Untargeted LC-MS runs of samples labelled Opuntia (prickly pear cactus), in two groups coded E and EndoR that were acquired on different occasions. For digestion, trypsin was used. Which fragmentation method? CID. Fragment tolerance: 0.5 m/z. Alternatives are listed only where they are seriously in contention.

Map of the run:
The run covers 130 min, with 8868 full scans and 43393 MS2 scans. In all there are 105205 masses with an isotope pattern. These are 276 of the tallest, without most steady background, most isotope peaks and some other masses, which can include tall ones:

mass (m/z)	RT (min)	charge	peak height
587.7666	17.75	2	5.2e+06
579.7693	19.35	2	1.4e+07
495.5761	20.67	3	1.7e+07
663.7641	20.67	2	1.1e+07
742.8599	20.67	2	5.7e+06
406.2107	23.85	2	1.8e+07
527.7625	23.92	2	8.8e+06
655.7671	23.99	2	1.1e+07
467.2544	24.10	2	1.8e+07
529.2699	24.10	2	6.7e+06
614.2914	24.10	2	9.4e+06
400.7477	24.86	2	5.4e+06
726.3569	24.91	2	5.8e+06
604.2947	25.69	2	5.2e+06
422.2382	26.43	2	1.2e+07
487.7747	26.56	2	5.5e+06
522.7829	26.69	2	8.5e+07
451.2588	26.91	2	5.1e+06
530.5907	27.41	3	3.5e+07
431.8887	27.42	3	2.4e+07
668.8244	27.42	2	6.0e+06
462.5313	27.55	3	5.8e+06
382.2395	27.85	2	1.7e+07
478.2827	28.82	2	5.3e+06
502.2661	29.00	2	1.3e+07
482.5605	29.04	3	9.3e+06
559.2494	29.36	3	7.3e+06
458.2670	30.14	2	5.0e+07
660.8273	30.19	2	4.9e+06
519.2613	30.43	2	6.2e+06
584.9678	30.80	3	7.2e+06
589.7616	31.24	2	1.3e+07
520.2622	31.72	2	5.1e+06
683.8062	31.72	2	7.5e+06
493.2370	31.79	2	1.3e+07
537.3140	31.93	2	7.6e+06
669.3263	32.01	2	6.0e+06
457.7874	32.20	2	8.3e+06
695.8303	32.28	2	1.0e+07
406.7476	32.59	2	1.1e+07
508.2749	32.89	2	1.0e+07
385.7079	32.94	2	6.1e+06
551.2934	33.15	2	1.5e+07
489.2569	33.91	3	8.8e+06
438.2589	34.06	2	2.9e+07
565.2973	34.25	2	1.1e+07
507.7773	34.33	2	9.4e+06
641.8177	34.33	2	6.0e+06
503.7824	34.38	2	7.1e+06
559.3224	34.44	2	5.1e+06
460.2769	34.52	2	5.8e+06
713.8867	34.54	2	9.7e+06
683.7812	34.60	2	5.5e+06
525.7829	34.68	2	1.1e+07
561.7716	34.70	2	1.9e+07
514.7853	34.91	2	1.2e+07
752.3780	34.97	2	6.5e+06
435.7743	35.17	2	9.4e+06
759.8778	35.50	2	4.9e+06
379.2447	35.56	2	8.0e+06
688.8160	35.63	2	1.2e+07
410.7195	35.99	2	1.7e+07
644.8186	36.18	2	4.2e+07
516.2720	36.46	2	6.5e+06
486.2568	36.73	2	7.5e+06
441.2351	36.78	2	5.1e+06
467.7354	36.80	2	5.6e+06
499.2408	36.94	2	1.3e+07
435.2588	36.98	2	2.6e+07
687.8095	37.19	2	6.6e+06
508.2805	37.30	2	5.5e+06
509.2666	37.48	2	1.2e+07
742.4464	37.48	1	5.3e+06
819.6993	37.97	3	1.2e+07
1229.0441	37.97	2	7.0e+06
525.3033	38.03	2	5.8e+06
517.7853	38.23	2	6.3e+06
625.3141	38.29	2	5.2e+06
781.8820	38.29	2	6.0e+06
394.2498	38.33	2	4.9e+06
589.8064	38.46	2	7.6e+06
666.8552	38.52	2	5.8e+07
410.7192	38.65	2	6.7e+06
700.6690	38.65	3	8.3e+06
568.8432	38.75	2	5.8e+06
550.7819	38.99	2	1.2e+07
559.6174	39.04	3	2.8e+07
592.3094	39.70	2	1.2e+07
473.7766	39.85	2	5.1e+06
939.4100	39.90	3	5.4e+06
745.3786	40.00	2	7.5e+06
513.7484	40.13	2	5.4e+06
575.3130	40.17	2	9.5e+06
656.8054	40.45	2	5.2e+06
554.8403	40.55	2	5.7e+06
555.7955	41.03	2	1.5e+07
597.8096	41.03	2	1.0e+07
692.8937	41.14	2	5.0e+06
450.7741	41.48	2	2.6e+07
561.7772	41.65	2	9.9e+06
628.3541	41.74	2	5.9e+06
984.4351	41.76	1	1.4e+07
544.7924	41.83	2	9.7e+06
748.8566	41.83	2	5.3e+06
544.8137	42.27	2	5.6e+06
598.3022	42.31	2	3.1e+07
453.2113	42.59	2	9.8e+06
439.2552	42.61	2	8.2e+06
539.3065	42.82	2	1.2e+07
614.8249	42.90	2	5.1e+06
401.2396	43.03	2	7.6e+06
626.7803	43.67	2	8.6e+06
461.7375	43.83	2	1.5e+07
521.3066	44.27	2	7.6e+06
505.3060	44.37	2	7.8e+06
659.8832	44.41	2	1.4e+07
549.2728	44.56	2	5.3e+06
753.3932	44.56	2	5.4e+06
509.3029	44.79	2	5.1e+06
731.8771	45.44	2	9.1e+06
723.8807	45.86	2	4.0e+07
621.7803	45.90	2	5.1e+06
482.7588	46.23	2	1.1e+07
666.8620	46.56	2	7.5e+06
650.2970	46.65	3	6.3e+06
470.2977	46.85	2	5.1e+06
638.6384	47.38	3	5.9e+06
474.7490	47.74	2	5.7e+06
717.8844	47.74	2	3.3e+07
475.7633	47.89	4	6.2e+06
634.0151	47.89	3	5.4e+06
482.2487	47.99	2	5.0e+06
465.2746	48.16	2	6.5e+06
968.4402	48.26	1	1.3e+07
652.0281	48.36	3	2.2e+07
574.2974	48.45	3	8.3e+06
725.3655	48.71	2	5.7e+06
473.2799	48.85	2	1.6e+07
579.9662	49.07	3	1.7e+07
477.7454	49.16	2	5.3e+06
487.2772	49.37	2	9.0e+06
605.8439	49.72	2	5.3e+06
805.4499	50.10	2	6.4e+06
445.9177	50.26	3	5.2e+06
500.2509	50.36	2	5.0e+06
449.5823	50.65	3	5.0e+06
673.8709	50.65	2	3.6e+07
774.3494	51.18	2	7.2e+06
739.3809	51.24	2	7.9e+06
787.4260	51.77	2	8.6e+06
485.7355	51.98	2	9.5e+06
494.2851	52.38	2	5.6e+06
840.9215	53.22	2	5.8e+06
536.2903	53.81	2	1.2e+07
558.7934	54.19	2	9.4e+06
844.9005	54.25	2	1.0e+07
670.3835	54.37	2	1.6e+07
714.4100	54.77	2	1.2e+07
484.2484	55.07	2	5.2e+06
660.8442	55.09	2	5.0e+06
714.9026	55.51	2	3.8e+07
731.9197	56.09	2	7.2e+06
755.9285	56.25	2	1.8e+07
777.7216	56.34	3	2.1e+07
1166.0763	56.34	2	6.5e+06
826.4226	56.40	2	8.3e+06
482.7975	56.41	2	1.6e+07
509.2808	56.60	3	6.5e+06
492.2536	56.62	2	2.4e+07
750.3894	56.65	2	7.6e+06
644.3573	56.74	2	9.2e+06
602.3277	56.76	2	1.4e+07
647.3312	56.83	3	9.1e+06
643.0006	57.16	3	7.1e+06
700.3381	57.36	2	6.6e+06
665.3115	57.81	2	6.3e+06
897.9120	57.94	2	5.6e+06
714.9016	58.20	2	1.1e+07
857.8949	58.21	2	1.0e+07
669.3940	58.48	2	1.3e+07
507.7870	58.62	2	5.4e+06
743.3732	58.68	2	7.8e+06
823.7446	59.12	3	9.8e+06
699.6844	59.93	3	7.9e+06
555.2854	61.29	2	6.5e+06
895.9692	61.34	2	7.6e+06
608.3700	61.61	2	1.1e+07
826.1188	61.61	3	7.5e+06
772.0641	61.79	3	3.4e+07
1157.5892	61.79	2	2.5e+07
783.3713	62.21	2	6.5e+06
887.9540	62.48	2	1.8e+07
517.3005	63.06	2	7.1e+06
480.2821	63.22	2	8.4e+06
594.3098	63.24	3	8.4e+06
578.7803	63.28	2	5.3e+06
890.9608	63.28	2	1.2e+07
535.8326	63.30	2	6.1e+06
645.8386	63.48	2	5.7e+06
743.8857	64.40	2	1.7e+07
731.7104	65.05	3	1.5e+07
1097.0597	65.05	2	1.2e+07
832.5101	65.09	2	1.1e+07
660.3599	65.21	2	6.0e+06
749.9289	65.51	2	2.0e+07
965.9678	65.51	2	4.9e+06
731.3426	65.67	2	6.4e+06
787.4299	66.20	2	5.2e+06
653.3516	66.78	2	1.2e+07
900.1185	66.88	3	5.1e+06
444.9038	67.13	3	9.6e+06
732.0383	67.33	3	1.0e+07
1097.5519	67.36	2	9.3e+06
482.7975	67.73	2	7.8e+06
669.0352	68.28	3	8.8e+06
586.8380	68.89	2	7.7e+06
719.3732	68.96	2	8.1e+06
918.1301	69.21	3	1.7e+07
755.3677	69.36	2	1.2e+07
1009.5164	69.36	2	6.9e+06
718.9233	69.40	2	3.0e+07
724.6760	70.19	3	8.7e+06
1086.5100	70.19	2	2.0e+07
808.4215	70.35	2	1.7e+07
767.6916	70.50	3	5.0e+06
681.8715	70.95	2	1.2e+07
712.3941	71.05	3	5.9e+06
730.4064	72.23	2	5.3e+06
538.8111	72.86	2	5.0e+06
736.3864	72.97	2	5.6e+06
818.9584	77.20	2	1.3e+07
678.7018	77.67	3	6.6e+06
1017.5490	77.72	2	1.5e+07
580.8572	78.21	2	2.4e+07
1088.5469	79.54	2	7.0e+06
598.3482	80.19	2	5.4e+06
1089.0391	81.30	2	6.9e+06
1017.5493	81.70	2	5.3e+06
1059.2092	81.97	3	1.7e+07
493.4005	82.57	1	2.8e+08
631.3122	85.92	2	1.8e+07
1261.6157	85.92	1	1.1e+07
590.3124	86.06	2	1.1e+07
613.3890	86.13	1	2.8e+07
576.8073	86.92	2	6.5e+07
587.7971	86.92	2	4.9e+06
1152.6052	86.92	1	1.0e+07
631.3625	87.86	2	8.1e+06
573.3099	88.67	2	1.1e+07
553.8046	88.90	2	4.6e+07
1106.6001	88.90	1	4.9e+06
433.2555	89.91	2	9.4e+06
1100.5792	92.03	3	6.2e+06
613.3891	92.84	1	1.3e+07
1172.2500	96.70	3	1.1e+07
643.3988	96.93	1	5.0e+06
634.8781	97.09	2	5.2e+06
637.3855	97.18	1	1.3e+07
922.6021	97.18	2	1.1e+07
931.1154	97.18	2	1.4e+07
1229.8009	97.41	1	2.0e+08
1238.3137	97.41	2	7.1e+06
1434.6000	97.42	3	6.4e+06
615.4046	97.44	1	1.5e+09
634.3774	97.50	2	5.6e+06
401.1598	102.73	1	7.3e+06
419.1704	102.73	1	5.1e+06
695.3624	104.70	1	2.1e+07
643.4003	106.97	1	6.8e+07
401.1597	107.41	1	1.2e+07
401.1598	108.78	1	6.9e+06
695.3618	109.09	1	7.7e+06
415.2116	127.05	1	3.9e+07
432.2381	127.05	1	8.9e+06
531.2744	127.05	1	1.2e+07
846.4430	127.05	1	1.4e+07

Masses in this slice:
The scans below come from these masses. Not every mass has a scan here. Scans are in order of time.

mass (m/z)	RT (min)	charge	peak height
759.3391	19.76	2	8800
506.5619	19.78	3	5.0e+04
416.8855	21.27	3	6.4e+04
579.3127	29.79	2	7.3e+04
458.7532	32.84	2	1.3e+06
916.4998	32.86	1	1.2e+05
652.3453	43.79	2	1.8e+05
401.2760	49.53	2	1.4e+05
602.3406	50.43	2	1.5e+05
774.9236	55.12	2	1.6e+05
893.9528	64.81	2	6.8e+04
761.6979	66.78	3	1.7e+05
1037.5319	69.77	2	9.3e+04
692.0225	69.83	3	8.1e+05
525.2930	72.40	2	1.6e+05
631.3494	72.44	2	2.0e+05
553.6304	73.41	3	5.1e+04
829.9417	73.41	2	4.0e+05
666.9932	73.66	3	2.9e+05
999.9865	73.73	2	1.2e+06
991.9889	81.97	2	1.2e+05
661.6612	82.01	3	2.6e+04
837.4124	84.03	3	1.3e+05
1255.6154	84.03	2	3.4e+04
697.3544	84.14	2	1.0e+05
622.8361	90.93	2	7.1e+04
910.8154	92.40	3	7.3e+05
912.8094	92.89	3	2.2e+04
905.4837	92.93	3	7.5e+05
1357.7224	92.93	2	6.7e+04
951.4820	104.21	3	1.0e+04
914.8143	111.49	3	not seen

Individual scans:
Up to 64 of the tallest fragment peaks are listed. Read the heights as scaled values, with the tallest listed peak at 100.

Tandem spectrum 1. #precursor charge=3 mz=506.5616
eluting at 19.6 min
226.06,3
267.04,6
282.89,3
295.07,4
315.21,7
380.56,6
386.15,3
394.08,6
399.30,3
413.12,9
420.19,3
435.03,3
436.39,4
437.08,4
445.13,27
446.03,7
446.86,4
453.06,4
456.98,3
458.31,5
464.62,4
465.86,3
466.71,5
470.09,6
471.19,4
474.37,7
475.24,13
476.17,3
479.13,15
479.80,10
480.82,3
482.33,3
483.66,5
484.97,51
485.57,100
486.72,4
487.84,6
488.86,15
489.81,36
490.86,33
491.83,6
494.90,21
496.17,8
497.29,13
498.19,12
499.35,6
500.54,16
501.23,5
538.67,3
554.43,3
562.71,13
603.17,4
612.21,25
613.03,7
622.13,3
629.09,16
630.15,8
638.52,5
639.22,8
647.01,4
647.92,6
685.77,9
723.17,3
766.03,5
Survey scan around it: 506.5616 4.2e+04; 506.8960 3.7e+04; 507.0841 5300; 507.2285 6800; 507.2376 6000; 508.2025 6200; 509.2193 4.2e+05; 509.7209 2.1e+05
Putative peptide: M(+15.99)FVDHNEPQQEK
P(correct): 99%
Fragment annotation: b8-H2O(2+) 484.97, b7(2+) 445.13, y10(2+) or y5-NH3 612.21, prec-H2O(3+) 500.54, y9(2+) 562.71, y11(2+) 685.77, b2 295.07

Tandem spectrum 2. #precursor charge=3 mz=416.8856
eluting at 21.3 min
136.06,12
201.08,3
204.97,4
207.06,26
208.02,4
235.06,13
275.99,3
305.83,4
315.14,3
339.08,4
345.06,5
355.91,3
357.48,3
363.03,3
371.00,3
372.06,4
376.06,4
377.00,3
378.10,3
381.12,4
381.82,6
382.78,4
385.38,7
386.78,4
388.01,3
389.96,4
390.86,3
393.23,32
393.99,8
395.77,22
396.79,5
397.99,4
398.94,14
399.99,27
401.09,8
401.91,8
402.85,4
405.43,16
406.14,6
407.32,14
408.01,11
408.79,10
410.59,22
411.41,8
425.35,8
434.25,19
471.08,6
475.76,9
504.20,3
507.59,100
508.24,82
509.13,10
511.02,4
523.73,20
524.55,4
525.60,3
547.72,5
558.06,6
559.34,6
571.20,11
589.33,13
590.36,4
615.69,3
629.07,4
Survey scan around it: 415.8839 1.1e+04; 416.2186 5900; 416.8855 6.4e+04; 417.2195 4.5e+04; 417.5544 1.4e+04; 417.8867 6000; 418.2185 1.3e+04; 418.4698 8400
Putative peptide: AYM(+15.99)QEPIKPR
P(correct): 85%
Fragment annotation: y8(2+) 507.59, y9(3+) 393.23, a2 207.06, y7(2+) 434.25, y9(2+) 589.33, b2 235.06, Y immonium 136.06, b7(2+) or y7-H2O(2+) 425.35

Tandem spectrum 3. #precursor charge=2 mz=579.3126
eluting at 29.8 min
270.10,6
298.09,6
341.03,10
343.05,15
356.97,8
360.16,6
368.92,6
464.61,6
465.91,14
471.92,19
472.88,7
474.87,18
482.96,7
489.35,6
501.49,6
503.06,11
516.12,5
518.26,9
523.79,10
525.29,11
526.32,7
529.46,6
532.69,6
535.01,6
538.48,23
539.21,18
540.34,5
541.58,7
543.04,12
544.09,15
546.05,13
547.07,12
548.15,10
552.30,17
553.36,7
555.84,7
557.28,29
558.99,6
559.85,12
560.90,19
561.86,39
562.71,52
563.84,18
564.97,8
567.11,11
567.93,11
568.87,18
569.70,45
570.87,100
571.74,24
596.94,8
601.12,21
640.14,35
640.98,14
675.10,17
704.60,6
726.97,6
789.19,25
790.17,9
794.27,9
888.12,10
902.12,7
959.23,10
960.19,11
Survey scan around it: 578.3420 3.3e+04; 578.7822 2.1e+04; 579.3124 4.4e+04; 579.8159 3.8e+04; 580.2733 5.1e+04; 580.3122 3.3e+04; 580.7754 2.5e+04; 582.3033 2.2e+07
Putative peptide: PTAVNLSDAAAK
P(correct): 99%
Fragment annotation: y6 561.86, y8 789.19, y5 474.87, y7 675.10, y4-NH3 343.05, y6-H2O 544.09, b5-NH3 465.91, a4 341.03, y9 888.12, y10 959.23, y8 13C 790.17, b5 482.96, y4 360.16, b3 270.10, b4 368.92

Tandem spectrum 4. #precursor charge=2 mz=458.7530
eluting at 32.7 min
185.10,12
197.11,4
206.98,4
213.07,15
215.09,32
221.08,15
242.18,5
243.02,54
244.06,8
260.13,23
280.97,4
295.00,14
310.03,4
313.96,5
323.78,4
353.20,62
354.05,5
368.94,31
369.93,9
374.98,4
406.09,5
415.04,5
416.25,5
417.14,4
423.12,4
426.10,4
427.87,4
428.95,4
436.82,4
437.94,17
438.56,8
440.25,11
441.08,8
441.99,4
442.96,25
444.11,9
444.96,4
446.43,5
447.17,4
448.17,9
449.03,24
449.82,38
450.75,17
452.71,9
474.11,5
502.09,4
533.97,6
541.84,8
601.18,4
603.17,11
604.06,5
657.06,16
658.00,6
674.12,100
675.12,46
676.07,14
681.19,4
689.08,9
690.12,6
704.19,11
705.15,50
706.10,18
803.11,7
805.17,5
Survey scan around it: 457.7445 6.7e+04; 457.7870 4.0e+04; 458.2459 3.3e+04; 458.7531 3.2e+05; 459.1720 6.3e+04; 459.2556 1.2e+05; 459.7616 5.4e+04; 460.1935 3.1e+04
Putative peptide: LEAEVDIK
P(correct): 99%
Fragment annotation: y6 674.12, b2 243.02, y6 13C 675.12, prec-H2O(2+) 449.82, a2 215.09, b4 442.96, y2 260.13, b6 657.06, y5 603.17, b4 13C 444.11, y7 803.11, b6 13C 658.00, y4 474.11, b3 313.96, y5 13C 604.06, y3 374.98

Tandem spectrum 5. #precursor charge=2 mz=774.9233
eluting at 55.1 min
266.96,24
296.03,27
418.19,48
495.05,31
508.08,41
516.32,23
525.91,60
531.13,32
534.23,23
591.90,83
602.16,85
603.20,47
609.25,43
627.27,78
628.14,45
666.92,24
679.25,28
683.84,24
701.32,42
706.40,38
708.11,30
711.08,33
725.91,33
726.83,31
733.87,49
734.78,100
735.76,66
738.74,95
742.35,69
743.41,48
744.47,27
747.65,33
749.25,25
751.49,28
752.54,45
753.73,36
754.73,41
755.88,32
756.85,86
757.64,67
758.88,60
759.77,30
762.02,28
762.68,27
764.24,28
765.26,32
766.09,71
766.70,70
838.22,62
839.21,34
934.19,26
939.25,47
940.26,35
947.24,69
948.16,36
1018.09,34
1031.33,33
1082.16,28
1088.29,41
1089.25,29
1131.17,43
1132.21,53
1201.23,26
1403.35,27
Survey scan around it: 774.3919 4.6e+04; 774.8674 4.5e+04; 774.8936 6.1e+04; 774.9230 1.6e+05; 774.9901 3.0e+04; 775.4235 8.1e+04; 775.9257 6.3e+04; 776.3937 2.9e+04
Putative peptide: (-17.03)-QAIADQTHVALSLAK
P(correct): 99%
Fragment annotation: y6 602.16, y11(2+) or b6-H2O 591.90, y12(2+) 627.27, prec-H2O(2+) 766.09, b9 947.24, y8 838.22, y4 418.19, y9 939.25, b11 1131.17, y7 701.32, b9 13C 948.16, y9 13C 940.26, b10 1018.09, y8 13C 839.21, b7 711.08, y5 531.13, b3 296.03, b12-NH3 1201.23, y13(2+) 683.84, y10(2+) 534.23

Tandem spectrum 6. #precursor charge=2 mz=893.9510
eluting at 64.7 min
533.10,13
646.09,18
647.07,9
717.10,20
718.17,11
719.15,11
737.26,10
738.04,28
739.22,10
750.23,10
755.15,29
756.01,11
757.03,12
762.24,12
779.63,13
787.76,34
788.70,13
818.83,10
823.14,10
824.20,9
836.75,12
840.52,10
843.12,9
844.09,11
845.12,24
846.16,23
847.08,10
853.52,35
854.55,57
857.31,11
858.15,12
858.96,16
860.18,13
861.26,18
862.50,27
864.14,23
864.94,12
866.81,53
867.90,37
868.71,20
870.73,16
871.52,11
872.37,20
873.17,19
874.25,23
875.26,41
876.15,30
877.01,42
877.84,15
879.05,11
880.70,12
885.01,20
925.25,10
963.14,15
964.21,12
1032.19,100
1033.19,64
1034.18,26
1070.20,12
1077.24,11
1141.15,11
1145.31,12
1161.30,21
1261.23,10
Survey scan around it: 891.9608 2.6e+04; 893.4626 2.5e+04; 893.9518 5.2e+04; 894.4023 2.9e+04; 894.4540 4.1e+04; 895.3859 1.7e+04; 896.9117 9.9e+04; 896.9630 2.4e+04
Putative peptide: VLGQEDLPAFALQDDR
P(correct): 99%
Fragment annotation: y9 1032.19, y9 13C 1033.19, y14(2+) 787.76, b7 755.15, y7 864.14, y6 717.10, prec-H2O(2+) 885.01, y5 646.09, y4 533.10, y10 1145.31, b7 13C 756.01, y6 13C 718.17, b7-H2O 737.26, y5 13C 647.07

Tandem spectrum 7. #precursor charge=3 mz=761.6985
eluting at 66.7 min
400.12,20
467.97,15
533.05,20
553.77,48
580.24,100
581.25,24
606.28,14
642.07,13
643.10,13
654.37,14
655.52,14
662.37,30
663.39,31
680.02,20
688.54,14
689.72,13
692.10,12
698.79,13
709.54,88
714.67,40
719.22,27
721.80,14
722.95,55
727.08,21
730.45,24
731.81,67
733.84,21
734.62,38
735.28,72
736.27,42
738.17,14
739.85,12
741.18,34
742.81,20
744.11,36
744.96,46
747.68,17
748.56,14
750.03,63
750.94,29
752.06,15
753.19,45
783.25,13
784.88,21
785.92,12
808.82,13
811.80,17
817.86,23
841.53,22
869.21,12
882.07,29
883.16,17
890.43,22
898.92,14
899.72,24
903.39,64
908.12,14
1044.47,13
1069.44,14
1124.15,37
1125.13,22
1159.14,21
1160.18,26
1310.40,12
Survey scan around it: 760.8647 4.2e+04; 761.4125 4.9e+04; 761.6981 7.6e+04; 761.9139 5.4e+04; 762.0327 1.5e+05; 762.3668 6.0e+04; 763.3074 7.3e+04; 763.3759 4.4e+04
Putative peptide: EQDIYFQSIPEAVTETEQR
P(correct): 50%
Fragment annotation: y10(2+) 580.24, b9-H2O(2+) 553.77, y13(2+) 744.11, y5 662.37, y15(2+) 899.72, y14(2+) 817.86

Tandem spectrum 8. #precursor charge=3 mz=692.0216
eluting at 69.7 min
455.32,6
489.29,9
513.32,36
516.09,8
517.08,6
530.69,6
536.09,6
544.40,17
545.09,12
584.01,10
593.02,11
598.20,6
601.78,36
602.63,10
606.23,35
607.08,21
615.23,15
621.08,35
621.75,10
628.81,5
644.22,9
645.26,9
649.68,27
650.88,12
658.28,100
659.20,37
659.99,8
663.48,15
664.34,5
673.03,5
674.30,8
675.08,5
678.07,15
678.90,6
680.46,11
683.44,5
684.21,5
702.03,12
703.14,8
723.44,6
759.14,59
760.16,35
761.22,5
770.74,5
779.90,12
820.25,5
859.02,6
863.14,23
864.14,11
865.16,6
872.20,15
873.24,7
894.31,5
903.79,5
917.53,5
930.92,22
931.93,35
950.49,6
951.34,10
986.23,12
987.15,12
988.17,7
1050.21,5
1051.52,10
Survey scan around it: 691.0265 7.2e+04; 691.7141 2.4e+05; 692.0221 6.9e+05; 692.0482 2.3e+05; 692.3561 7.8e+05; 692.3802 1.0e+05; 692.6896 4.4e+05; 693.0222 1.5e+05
Putative peptide: ATYHLYNPQNIGWDLLR
P(correct): 99%
Fragment annotation: b11(2+) 658.28, y6 759.14, b10(2+) 601.78, y6 13C 760.16, y10(2+) 606.23, b7 863.14, b9(2+) 544.40, y11(2+) 663.48, y7 872.20, y8 986.23, y5 702.03, b13(2+) 779.90, b7 13C 864.14, y15(2+) 951.34, y4 516.09, y7 13C 873.24, y5-H2O 684.21

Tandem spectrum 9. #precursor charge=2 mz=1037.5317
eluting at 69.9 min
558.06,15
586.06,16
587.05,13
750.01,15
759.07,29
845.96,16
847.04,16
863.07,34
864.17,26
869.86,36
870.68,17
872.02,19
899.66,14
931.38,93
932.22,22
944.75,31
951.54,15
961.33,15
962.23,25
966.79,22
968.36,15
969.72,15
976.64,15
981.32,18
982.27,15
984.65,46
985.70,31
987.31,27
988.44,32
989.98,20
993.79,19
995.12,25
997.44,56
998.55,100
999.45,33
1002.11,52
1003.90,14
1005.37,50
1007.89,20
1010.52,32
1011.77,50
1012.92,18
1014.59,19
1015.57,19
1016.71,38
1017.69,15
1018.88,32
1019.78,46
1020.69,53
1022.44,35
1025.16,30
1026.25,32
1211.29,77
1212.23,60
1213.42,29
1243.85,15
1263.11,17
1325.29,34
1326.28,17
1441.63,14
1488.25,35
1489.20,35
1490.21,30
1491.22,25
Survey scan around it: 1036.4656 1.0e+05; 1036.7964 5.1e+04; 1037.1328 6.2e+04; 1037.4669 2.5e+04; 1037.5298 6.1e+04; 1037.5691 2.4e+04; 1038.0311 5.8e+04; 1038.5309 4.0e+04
The same neutral mass as scan 8, at another charge and at about the same time. Recurring here: that scan's b7, y6, y7 and y15(2+).
Putative peptide: ATYHLYNPQNIGWDLLR
P(correct): 99%
Fragment annotation: y10 1211.29, y10 13C 1212.23, y16(2+) 1002.11, y14(2+) 869.86, y11 1325.29, b7 863.07, y6 759.07, y7 872.02, y11 13C 1326.28, b7-NH3 845.96, b5 586.06, y15(2+) 951.54, a5 558.06

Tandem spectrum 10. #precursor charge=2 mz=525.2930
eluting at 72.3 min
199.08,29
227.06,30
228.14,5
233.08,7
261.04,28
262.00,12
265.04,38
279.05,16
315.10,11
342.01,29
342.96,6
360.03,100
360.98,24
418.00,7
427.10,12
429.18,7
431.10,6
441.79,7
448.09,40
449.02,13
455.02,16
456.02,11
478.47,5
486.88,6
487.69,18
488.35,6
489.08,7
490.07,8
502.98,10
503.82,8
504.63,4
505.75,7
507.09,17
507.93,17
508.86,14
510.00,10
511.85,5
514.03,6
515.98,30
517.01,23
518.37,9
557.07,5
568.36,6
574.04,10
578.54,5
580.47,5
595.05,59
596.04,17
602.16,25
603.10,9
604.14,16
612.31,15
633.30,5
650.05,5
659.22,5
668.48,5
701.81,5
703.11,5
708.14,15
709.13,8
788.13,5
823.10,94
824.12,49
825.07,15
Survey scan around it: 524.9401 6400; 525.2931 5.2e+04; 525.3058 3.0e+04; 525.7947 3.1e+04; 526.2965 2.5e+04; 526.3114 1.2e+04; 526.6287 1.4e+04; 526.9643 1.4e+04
Putative peptide: LLDLFWSR
P(correct): 99%
Fragment annotation: y6 823.10, y4 595.05, y6 13C 824.12, y3 448.09, prec-H2O(2+) 515.98, b2 227.06, a2 199.08, b3 342.01, b5 602.16, y4 13C 596.04, b4 455.02, y5 708.14, y3 13C 449.02, b5 13C 603.10, y5 13C 709.13, y3-NH3 431.10, b6 788.13

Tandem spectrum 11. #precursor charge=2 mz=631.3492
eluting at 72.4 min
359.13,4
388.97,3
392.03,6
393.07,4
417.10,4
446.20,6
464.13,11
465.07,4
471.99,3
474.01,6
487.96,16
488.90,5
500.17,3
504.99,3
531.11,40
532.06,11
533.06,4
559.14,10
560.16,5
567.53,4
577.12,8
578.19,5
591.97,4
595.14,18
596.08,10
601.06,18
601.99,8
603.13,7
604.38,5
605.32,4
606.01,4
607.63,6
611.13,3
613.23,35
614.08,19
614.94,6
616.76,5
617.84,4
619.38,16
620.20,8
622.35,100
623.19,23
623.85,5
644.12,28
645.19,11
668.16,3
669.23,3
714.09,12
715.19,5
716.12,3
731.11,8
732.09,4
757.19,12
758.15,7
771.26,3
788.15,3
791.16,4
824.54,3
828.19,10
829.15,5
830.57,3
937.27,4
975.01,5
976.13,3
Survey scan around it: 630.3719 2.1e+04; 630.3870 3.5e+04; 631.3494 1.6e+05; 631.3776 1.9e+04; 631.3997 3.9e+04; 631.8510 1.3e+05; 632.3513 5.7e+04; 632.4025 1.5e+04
Putative peptide: QSAFALLGDLAR
P(correct): 99%
Fragment annotation: prec-H2O(2+) 622.35, y5 531.11, y6 644.12, b6-NH3 601.06, b5-NH3 487.96, b7-NH3 714.09, y7 757.19, y5 13C 532.06, y6 13C 645.19, y8 828.19, b6-NH3 13C 601.99, b7 731.11, y7 13C 758.15, y4 474.01, y8 13C 829.15, b5-NH3 13C 488.90, b7-NH3 13C 715.19, y3 359.13, b7 13C 732.09, b8 788.15, b5 504.99, b8-NH3 771.26

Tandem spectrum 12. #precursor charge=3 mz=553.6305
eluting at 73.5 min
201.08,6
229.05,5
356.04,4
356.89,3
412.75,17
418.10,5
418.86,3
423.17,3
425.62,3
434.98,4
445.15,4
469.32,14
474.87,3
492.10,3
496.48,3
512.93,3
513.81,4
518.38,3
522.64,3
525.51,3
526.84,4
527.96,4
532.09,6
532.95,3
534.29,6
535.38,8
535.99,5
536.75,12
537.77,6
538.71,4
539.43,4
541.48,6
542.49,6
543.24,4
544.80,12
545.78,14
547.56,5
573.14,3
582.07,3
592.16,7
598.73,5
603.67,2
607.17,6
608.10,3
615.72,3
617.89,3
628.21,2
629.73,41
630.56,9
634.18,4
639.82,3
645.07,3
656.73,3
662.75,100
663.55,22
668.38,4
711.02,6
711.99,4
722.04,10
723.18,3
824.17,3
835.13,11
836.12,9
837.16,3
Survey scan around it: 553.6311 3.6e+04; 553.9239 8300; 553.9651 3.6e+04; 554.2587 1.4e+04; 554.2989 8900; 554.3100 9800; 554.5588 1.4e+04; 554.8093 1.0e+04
Putative peptide: NANLANLLIDPEFSK
P(correct): 90%
Fragment annotation: b8(2+) or b4 412.75, b9(2+) 469.32, y7 835.13, y6 722.04, b7 711.02, y5 607.17, b8 824.17, y6 13C 723.18

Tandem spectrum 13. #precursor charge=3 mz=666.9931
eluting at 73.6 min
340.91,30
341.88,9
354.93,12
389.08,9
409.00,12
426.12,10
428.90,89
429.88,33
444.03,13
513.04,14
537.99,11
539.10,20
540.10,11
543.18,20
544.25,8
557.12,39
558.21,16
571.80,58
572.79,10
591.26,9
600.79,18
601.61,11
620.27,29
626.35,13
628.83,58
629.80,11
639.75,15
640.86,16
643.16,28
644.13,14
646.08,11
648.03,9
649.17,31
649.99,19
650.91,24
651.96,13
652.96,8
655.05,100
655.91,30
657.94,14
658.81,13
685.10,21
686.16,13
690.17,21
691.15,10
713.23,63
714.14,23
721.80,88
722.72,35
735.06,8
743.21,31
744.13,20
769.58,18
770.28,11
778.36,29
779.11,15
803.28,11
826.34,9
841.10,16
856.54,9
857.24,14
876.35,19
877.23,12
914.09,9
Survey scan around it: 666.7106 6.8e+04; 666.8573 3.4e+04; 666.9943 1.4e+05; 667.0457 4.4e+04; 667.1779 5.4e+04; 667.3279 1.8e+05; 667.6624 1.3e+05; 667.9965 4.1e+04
Putative peptide: TQTIIWNGPM(+15.99)GVFEFDK
P(correct): 99%
Fragment annotation: y12(2+) 721.80, y10(2+) 571.80, y11(2+) 628.83, b5 557.12, b6 743.21, y13(2+) 778.36, y5 685.10, y9(2+) 543.18, y7 841.10, b5 13C 558.21, b7 857.24, b12(2+) 657.94, b4 444.03, y3 409.00, y4 537.99, b4-H2O 426.12

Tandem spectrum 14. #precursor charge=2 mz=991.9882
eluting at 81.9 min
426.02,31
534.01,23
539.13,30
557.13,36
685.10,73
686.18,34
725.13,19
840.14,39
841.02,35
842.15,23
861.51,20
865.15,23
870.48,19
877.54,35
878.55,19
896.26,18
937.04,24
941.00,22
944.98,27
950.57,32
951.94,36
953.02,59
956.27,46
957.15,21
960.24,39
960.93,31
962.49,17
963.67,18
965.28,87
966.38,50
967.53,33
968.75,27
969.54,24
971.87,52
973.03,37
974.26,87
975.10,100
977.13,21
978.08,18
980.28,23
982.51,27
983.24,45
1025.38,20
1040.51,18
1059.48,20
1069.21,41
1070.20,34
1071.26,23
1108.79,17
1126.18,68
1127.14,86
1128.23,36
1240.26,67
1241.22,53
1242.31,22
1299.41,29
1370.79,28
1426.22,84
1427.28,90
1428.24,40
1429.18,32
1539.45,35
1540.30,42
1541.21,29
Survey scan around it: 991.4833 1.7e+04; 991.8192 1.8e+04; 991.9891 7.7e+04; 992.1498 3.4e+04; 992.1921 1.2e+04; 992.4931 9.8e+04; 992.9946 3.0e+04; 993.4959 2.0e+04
Putative peptide: TQTIIWNGPMGVFEFDK
P(correct): 99%
Fragment annotation: y12 1426.22, y5 685.10, y10 1126.18, y11 1240.26, y11 13C 1241.22, y9 1069.21, b7-NH3 840.14, b5 557.13, y13 1539.45, y15(2+) 877.54, y5 13C 686.18, y9 13C 1070.20, b4-H2O 426.02, b5-H2O 539.13, prec-H2O(2+) 982.51, b6-H2O 725.13, b8-H2O 896.26

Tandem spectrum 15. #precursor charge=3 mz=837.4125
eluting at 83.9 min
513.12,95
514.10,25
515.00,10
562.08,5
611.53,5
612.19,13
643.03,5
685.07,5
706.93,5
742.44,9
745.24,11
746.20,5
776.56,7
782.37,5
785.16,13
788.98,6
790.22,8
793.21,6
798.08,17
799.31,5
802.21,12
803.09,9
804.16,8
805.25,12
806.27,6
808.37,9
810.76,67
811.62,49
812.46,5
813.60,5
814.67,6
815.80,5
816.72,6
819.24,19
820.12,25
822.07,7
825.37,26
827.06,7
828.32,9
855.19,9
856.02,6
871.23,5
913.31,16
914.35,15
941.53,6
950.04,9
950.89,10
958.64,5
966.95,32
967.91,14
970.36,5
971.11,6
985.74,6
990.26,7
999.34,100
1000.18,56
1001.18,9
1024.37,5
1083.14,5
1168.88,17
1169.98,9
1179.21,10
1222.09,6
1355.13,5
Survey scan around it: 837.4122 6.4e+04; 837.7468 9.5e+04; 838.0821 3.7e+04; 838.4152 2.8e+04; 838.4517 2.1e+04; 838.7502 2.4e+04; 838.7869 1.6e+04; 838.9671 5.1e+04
Putative peptide: EEIGEENFFLFGATADQVPQLR
P(correct): 90%
Fragment annotation: b18(2+) 999.34, y4 513.12, y4 13C 514.10, b21(2+) 1168.88, y5 612.19, b15(2+) 828.32, b13(2+) 742.44, b17(2+) 950.04, b12(2+) 706.93

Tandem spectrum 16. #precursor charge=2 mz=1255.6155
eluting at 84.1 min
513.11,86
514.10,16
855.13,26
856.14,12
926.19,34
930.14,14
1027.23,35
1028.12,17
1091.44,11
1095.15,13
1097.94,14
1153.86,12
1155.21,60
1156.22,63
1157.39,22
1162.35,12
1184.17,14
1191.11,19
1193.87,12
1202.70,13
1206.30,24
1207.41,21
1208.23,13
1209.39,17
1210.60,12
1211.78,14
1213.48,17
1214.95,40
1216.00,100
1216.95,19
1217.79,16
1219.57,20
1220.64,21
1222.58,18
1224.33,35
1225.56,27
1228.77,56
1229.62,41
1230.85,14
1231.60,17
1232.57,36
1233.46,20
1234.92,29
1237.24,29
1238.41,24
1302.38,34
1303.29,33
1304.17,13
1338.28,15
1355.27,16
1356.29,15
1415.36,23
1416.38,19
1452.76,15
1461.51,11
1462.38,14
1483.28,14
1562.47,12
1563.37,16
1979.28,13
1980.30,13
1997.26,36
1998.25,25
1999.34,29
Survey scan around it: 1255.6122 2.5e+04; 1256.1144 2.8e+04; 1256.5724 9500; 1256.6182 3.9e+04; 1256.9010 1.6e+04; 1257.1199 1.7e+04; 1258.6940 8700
Putative peptide: EEIGEENFFLFGATADQVPQLR
P(correct): 90%
Fragment annotation: y4 513.11, y11 1155.21, y9 1027.23, y12 1302.38, y8 926.19, y12 13C 1303.29, y7 855.13, y13 1415.36, b10-NH3 or y21(2+) 1191.11, y13 13C 1416.38, y9 13C 1028.12, b11 1355.27, y4 13C 514.10, b11-NH3 1338.28, b11 13C 1356.29, b13 1483.28, b8-H2O 930.14, b9 1095.15, y7 13C 856.14, y14 1562.47

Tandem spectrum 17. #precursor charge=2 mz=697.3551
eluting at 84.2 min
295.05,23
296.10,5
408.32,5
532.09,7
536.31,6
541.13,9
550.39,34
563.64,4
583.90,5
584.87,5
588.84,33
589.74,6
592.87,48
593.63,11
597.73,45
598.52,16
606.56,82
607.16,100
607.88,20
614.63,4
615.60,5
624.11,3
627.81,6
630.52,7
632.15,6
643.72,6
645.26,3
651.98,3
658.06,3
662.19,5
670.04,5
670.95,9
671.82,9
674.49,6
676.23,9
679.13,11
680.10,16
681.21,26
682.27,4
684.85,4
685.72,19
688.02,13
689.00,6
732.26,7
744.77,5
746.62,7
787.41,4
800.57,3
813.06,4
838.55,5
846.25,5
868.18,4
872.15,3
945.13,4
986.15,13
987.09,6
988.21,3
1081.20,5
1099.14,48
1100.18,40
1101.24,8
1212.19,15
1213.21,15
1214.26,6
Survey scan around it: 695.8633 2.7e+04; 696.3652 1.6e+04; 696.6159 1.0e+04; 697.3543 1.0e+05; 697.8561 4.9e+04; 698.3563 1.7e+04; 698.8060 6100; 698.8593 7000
Putative peptide: unknown

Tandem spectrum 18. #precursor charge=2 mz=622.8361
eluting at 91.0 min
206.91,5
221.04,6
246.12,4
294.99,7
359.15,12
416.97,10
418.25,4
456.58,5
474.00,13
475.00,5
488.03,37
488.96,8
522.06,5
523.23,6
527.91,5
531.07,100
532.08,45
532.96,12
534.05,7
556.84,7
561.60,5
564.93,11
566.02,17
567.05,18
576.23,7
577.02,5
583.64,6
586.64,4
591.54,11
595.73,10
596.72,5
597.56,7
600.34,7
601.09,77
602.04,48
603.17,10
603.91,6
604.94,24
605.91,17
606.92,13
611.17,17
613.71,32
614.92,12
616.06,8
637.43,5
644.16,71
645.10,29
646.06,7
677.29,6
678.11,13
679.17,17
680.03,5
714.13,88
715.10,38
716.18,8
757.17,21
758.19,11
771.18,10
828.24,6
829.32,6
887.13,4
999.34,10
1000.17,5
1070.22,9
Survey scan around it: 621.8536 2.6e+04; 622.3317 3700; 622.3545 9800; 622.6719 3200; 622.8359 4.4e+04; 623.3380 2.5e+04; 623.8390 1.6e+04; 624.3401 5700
Relative to scan 11, this peptide measures about 17.03 Da lighter. The peaks in common include scan 11's y3, y4, y5, y6, y7 and y8. Moved by the same mass: scan 11's b5 to 488.03, b7 to 714.13, b8 to 771.18.
Putative peptide: (-17.03)-QSAFALLGDLAR
P(correct): 99%
Fragment annotation: y5 531.07, b7 714.13, b6 601.09, y6 644.16, y5 13C 532.08, b7 13C 715.10, b5 488.03, prec-H2O(2+) 613.71, y6 13C 645.10, y7 757.17, y11(2+) 567.05, y4 474.00, y3 359.15, y7 13C 758.19, b8 771.18, b10 999.34, b4 416.97, b11 1070.22, b5 13C 488.96, y8 828.24, y4 13C 475.00, b10 13C 1000.17

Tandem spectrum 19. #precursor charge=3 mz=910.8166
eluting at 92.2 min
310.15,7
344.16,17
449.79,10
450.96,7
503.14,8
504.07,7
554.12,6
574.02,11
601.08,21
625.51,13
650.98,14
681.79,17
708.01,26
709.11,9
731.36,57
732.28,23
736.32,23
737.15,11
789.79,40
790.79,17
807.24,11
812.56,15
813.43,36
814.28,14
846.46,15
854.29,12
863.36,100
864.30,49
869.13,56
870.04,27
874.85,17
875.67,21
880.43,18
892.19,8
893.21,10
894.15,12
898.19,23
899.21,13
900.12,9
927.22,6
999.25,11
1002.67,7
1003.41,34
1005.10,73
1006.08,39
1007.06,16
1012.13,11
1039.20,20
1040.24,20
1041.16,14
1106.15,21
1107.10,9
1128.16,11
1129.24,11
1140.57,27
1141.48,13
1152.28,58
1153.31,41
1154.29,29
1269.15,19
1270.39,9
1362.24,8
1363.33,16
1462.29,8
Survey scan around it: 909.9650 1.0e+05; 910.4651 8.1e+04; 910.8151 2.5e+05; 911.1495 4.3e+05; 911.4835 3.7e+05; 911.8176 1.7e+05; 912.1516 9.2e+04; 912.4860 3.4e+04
Putative peptide: no peptide assigned

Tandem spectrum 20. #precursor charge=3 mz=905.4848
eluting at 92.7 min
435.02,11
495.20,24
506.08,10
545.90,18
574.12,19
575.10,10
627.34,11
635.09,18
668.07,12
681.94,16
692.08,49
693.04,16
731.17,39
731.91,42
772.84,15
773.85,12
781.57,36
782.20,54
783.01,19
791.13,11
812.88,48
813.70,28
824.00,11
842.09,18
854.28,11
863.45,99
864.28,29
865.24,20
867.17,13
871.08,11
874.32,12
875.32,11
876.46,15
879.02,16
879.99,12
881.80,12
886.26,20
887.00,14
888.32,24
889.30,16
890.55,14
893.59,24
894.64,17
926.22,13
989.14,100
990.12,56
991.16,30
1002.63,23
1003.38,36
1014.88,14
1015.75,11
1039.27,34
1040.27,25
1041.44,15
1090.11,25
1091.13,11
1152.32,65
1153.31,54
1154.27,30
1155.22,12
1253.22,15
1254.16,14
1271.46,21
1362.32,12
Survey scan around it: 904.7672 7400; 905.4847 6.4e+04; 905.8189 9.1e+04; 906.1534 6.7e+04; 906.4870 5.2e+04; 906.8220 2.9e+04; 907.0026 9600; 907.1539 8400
Putative peptide: LLIDNVEELLPIVYTPTVGEAC(+57.02)QK
P(correct): 85%
Other possibilities: ILIDNVEELLPIVYTPTVGEAC(+57.02)QK [15%]
I/L variants: identical fragment masses.
Fragment annotation for the first candidate: y9 989.14, b15(2+) 863.45, b10 1152.32, y9 13C 990.12, y14(2+) 782.20, b10 13C 1153.31, y6 692.08, b14(2+) 812.88, b13(2+) 731.91, b9 1039.27, y10 1090.11, y9(2+) 495.20, y5 635.09, b12(2+) 681.94, y6 13C 693.04, y11 1253.22, y11 13C 1254.16, b8 926.22, b6 668.07, b12 1362.32, y10 13C 1091.13, y3 435.02, y7 791.13, b15-H2O(2+) 854.28, y4 506.08

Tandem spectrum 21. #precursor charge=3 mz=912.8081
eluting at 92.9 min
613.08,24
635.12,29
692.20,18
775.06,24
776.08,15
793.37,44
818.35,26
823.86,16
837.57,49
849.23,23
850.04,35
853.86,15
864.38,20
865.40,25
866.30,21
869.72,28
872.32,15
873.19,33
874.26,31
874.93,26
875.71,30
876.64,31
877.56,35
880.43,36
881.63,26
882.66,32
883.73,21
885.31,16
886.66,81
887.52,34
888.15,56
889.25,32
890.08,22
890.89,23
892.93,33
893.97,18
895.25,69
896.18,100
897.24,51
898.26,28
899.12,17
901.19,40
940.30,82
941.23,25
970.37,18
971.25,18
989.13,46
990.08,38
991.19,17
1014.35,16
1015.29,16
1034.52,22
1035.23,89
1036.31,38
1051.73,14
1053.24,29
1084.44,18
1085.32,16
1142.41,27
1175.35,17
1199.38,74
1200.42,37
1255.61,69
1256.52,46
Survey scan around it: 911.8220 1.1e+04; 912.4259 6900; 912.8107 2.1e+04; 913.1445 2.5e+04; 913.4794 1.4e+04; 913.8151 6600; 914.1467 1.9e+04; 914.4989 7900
Putative peptide: LLIDNVEELLPIVYTPTVGEAC(+57.02)QK with a sodium ion in place of a proton (+21.982 Da); the site is not settled
P(correct): 25%
Fragment annotation: y18(2+) 1035.23, y21(2+) 1199.38, y22(2+) 1255.61, y16(2+) 895.25, y5 635.12, y19(2+) 1084.44, y17(2+) 970.37, y6 692.20, b14(2+) 823.86, b19(2+) 1051.73

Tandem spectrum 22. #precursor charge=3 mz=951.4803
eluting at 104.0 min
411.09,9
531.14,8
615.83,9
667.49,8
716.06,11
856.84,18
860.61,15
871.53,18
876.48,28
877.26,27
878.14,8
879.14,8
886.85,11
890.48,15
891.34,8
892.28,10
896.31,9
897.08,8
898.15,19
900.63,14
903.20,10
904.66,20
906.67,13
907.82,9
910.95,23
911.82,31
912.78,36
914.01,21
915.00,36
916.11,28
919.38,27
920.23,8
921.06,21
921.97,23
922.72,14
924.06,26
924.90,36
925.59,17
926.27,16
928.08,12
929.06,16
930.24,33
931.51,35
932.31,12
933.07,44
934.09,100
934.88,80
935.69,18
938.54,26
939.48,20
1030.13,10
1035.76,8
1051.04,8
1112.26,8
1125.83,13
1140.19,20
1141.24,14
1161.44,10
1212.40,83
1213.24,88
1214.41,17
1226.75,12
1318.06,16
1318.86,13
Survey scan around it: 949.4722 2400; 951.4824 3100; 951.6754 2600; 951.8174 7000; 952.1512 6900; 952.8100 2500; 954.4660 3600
Putative peptide: EVSIPPELM(+15.99)VGSSEQLFDYIAEALAK
P(correct): 90%
Fragment annotation: y22(2+) 1212.40, b17(2+) 930.24, y17(2+) 921.06, y16(2+) 871.53, b16(2+) 856.84, b24(2+) 1318.06, b21(2+) 1161.44, y19(2+) 1051.04, y5 531.14

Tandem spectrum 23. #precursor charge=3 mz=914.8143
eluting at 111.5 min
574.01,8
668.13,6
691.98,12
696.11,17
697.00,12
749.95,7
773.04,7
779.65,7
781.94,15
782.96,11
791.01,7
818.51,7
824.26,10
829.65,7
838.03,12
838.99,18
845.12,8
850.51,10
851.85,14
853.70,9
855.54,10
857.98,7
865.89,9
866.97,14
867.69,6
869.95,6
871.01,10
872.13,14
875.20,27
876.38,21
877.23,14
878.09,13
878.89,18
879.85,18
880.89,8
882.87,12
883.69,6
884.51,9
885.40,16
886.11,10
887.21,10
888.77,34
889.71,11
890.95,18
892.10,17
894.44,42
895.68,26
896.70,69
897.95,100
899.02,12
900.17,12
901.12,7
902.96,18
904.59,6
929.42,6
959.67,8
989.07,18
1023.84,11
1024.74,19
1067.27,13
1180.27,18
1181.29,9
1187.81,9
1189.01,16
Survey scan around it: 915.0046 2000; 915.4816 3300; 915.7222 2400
Putative peptide: (+27.99)-LLIDNVEELLPIVYTPTVGEAC(+57.02)QK
P(correct): 25%
Fragment annotation: y9 989.07, b10 1180.27, b6 696.11, y14(2+) 781.94, b9 1067.27, y6 691.98, y18(2+) 1023.84, y21(2+) 1187.81, b10 13C 1181.29, y7 791.01

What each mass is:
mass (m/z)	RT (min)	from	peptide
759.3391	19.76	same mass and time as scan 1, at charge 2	M(+15.99)FVDHNEPQQEK
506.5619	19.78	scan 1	M(+15.99)FVDHNEPQQEK
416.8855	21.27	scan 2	AYM(+15.99)QEPIKPR
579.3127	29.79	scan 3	PTAVNLSDAAAK
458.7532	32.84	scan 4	LEAEVDIK
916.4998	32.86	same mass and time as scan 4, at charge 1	LEAEVDIK
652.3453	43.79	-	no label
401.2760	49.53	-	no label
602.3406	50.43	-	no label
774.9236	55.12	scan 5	(-17.03)-QAIADQTHVALSLAK
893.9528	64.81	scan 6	VLGQEDLPAFALQDDR
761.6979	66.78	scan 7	EQDIYFQSIPEAVTETEQR (uncertain)
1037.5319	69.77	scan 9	ATYHLYNPQNIGWDLLR
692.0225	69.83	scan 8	ATYHLYNPQNIGWDLLR
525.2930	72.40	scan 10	LLDLFWSR
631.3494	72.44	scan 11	QSAFALLGDLAR
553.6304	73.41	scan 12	NANLANLLIDPEFSK
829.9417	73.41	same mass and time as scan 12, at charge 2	NANLANLLIDPEFSK
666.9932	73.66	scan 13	TQTIIWNGPM(+15.99)GVFEFDK
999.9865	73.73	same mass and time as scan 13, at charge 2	TQTIIWNGPM(+15.99)GVFEFDK
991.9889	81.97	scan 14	TQTIIWNGPMGVFEFDK
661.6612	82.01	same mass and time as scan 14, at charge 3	TQTIIWNGPMGVFEFDK
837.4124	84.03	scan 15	EEIGEENFFLFGATADQVPQLR
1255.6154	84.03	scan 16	EEIGEENFFLFGATADQVPQLR
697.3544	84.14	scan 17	no label
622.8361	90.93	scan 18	(-17.03)-QSAFALLGDLAR
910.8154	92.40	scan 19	no label
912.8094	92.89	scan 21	LLIDNVEELLPIVYTPTVGEAC(+57.02)QK + a sodium ion in place of a proton (+21.982 Da) (site open) (only a guess)
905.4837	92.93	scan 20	LLIDNVEELLPIVYTPTVGEAC(+57.02)QK
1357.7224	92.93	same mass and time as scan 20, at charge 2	LLIDNVEELLPIVYTPTVGEAC(+57.02)QK
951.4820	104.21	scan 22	EVSIPPELM(+15.99)VGSSEQLFDYIAEALAK
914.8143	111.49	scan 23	(+27.99)-LLIDNVEELLPIVYTPTVGEAC(+57.02)QK (only a guess)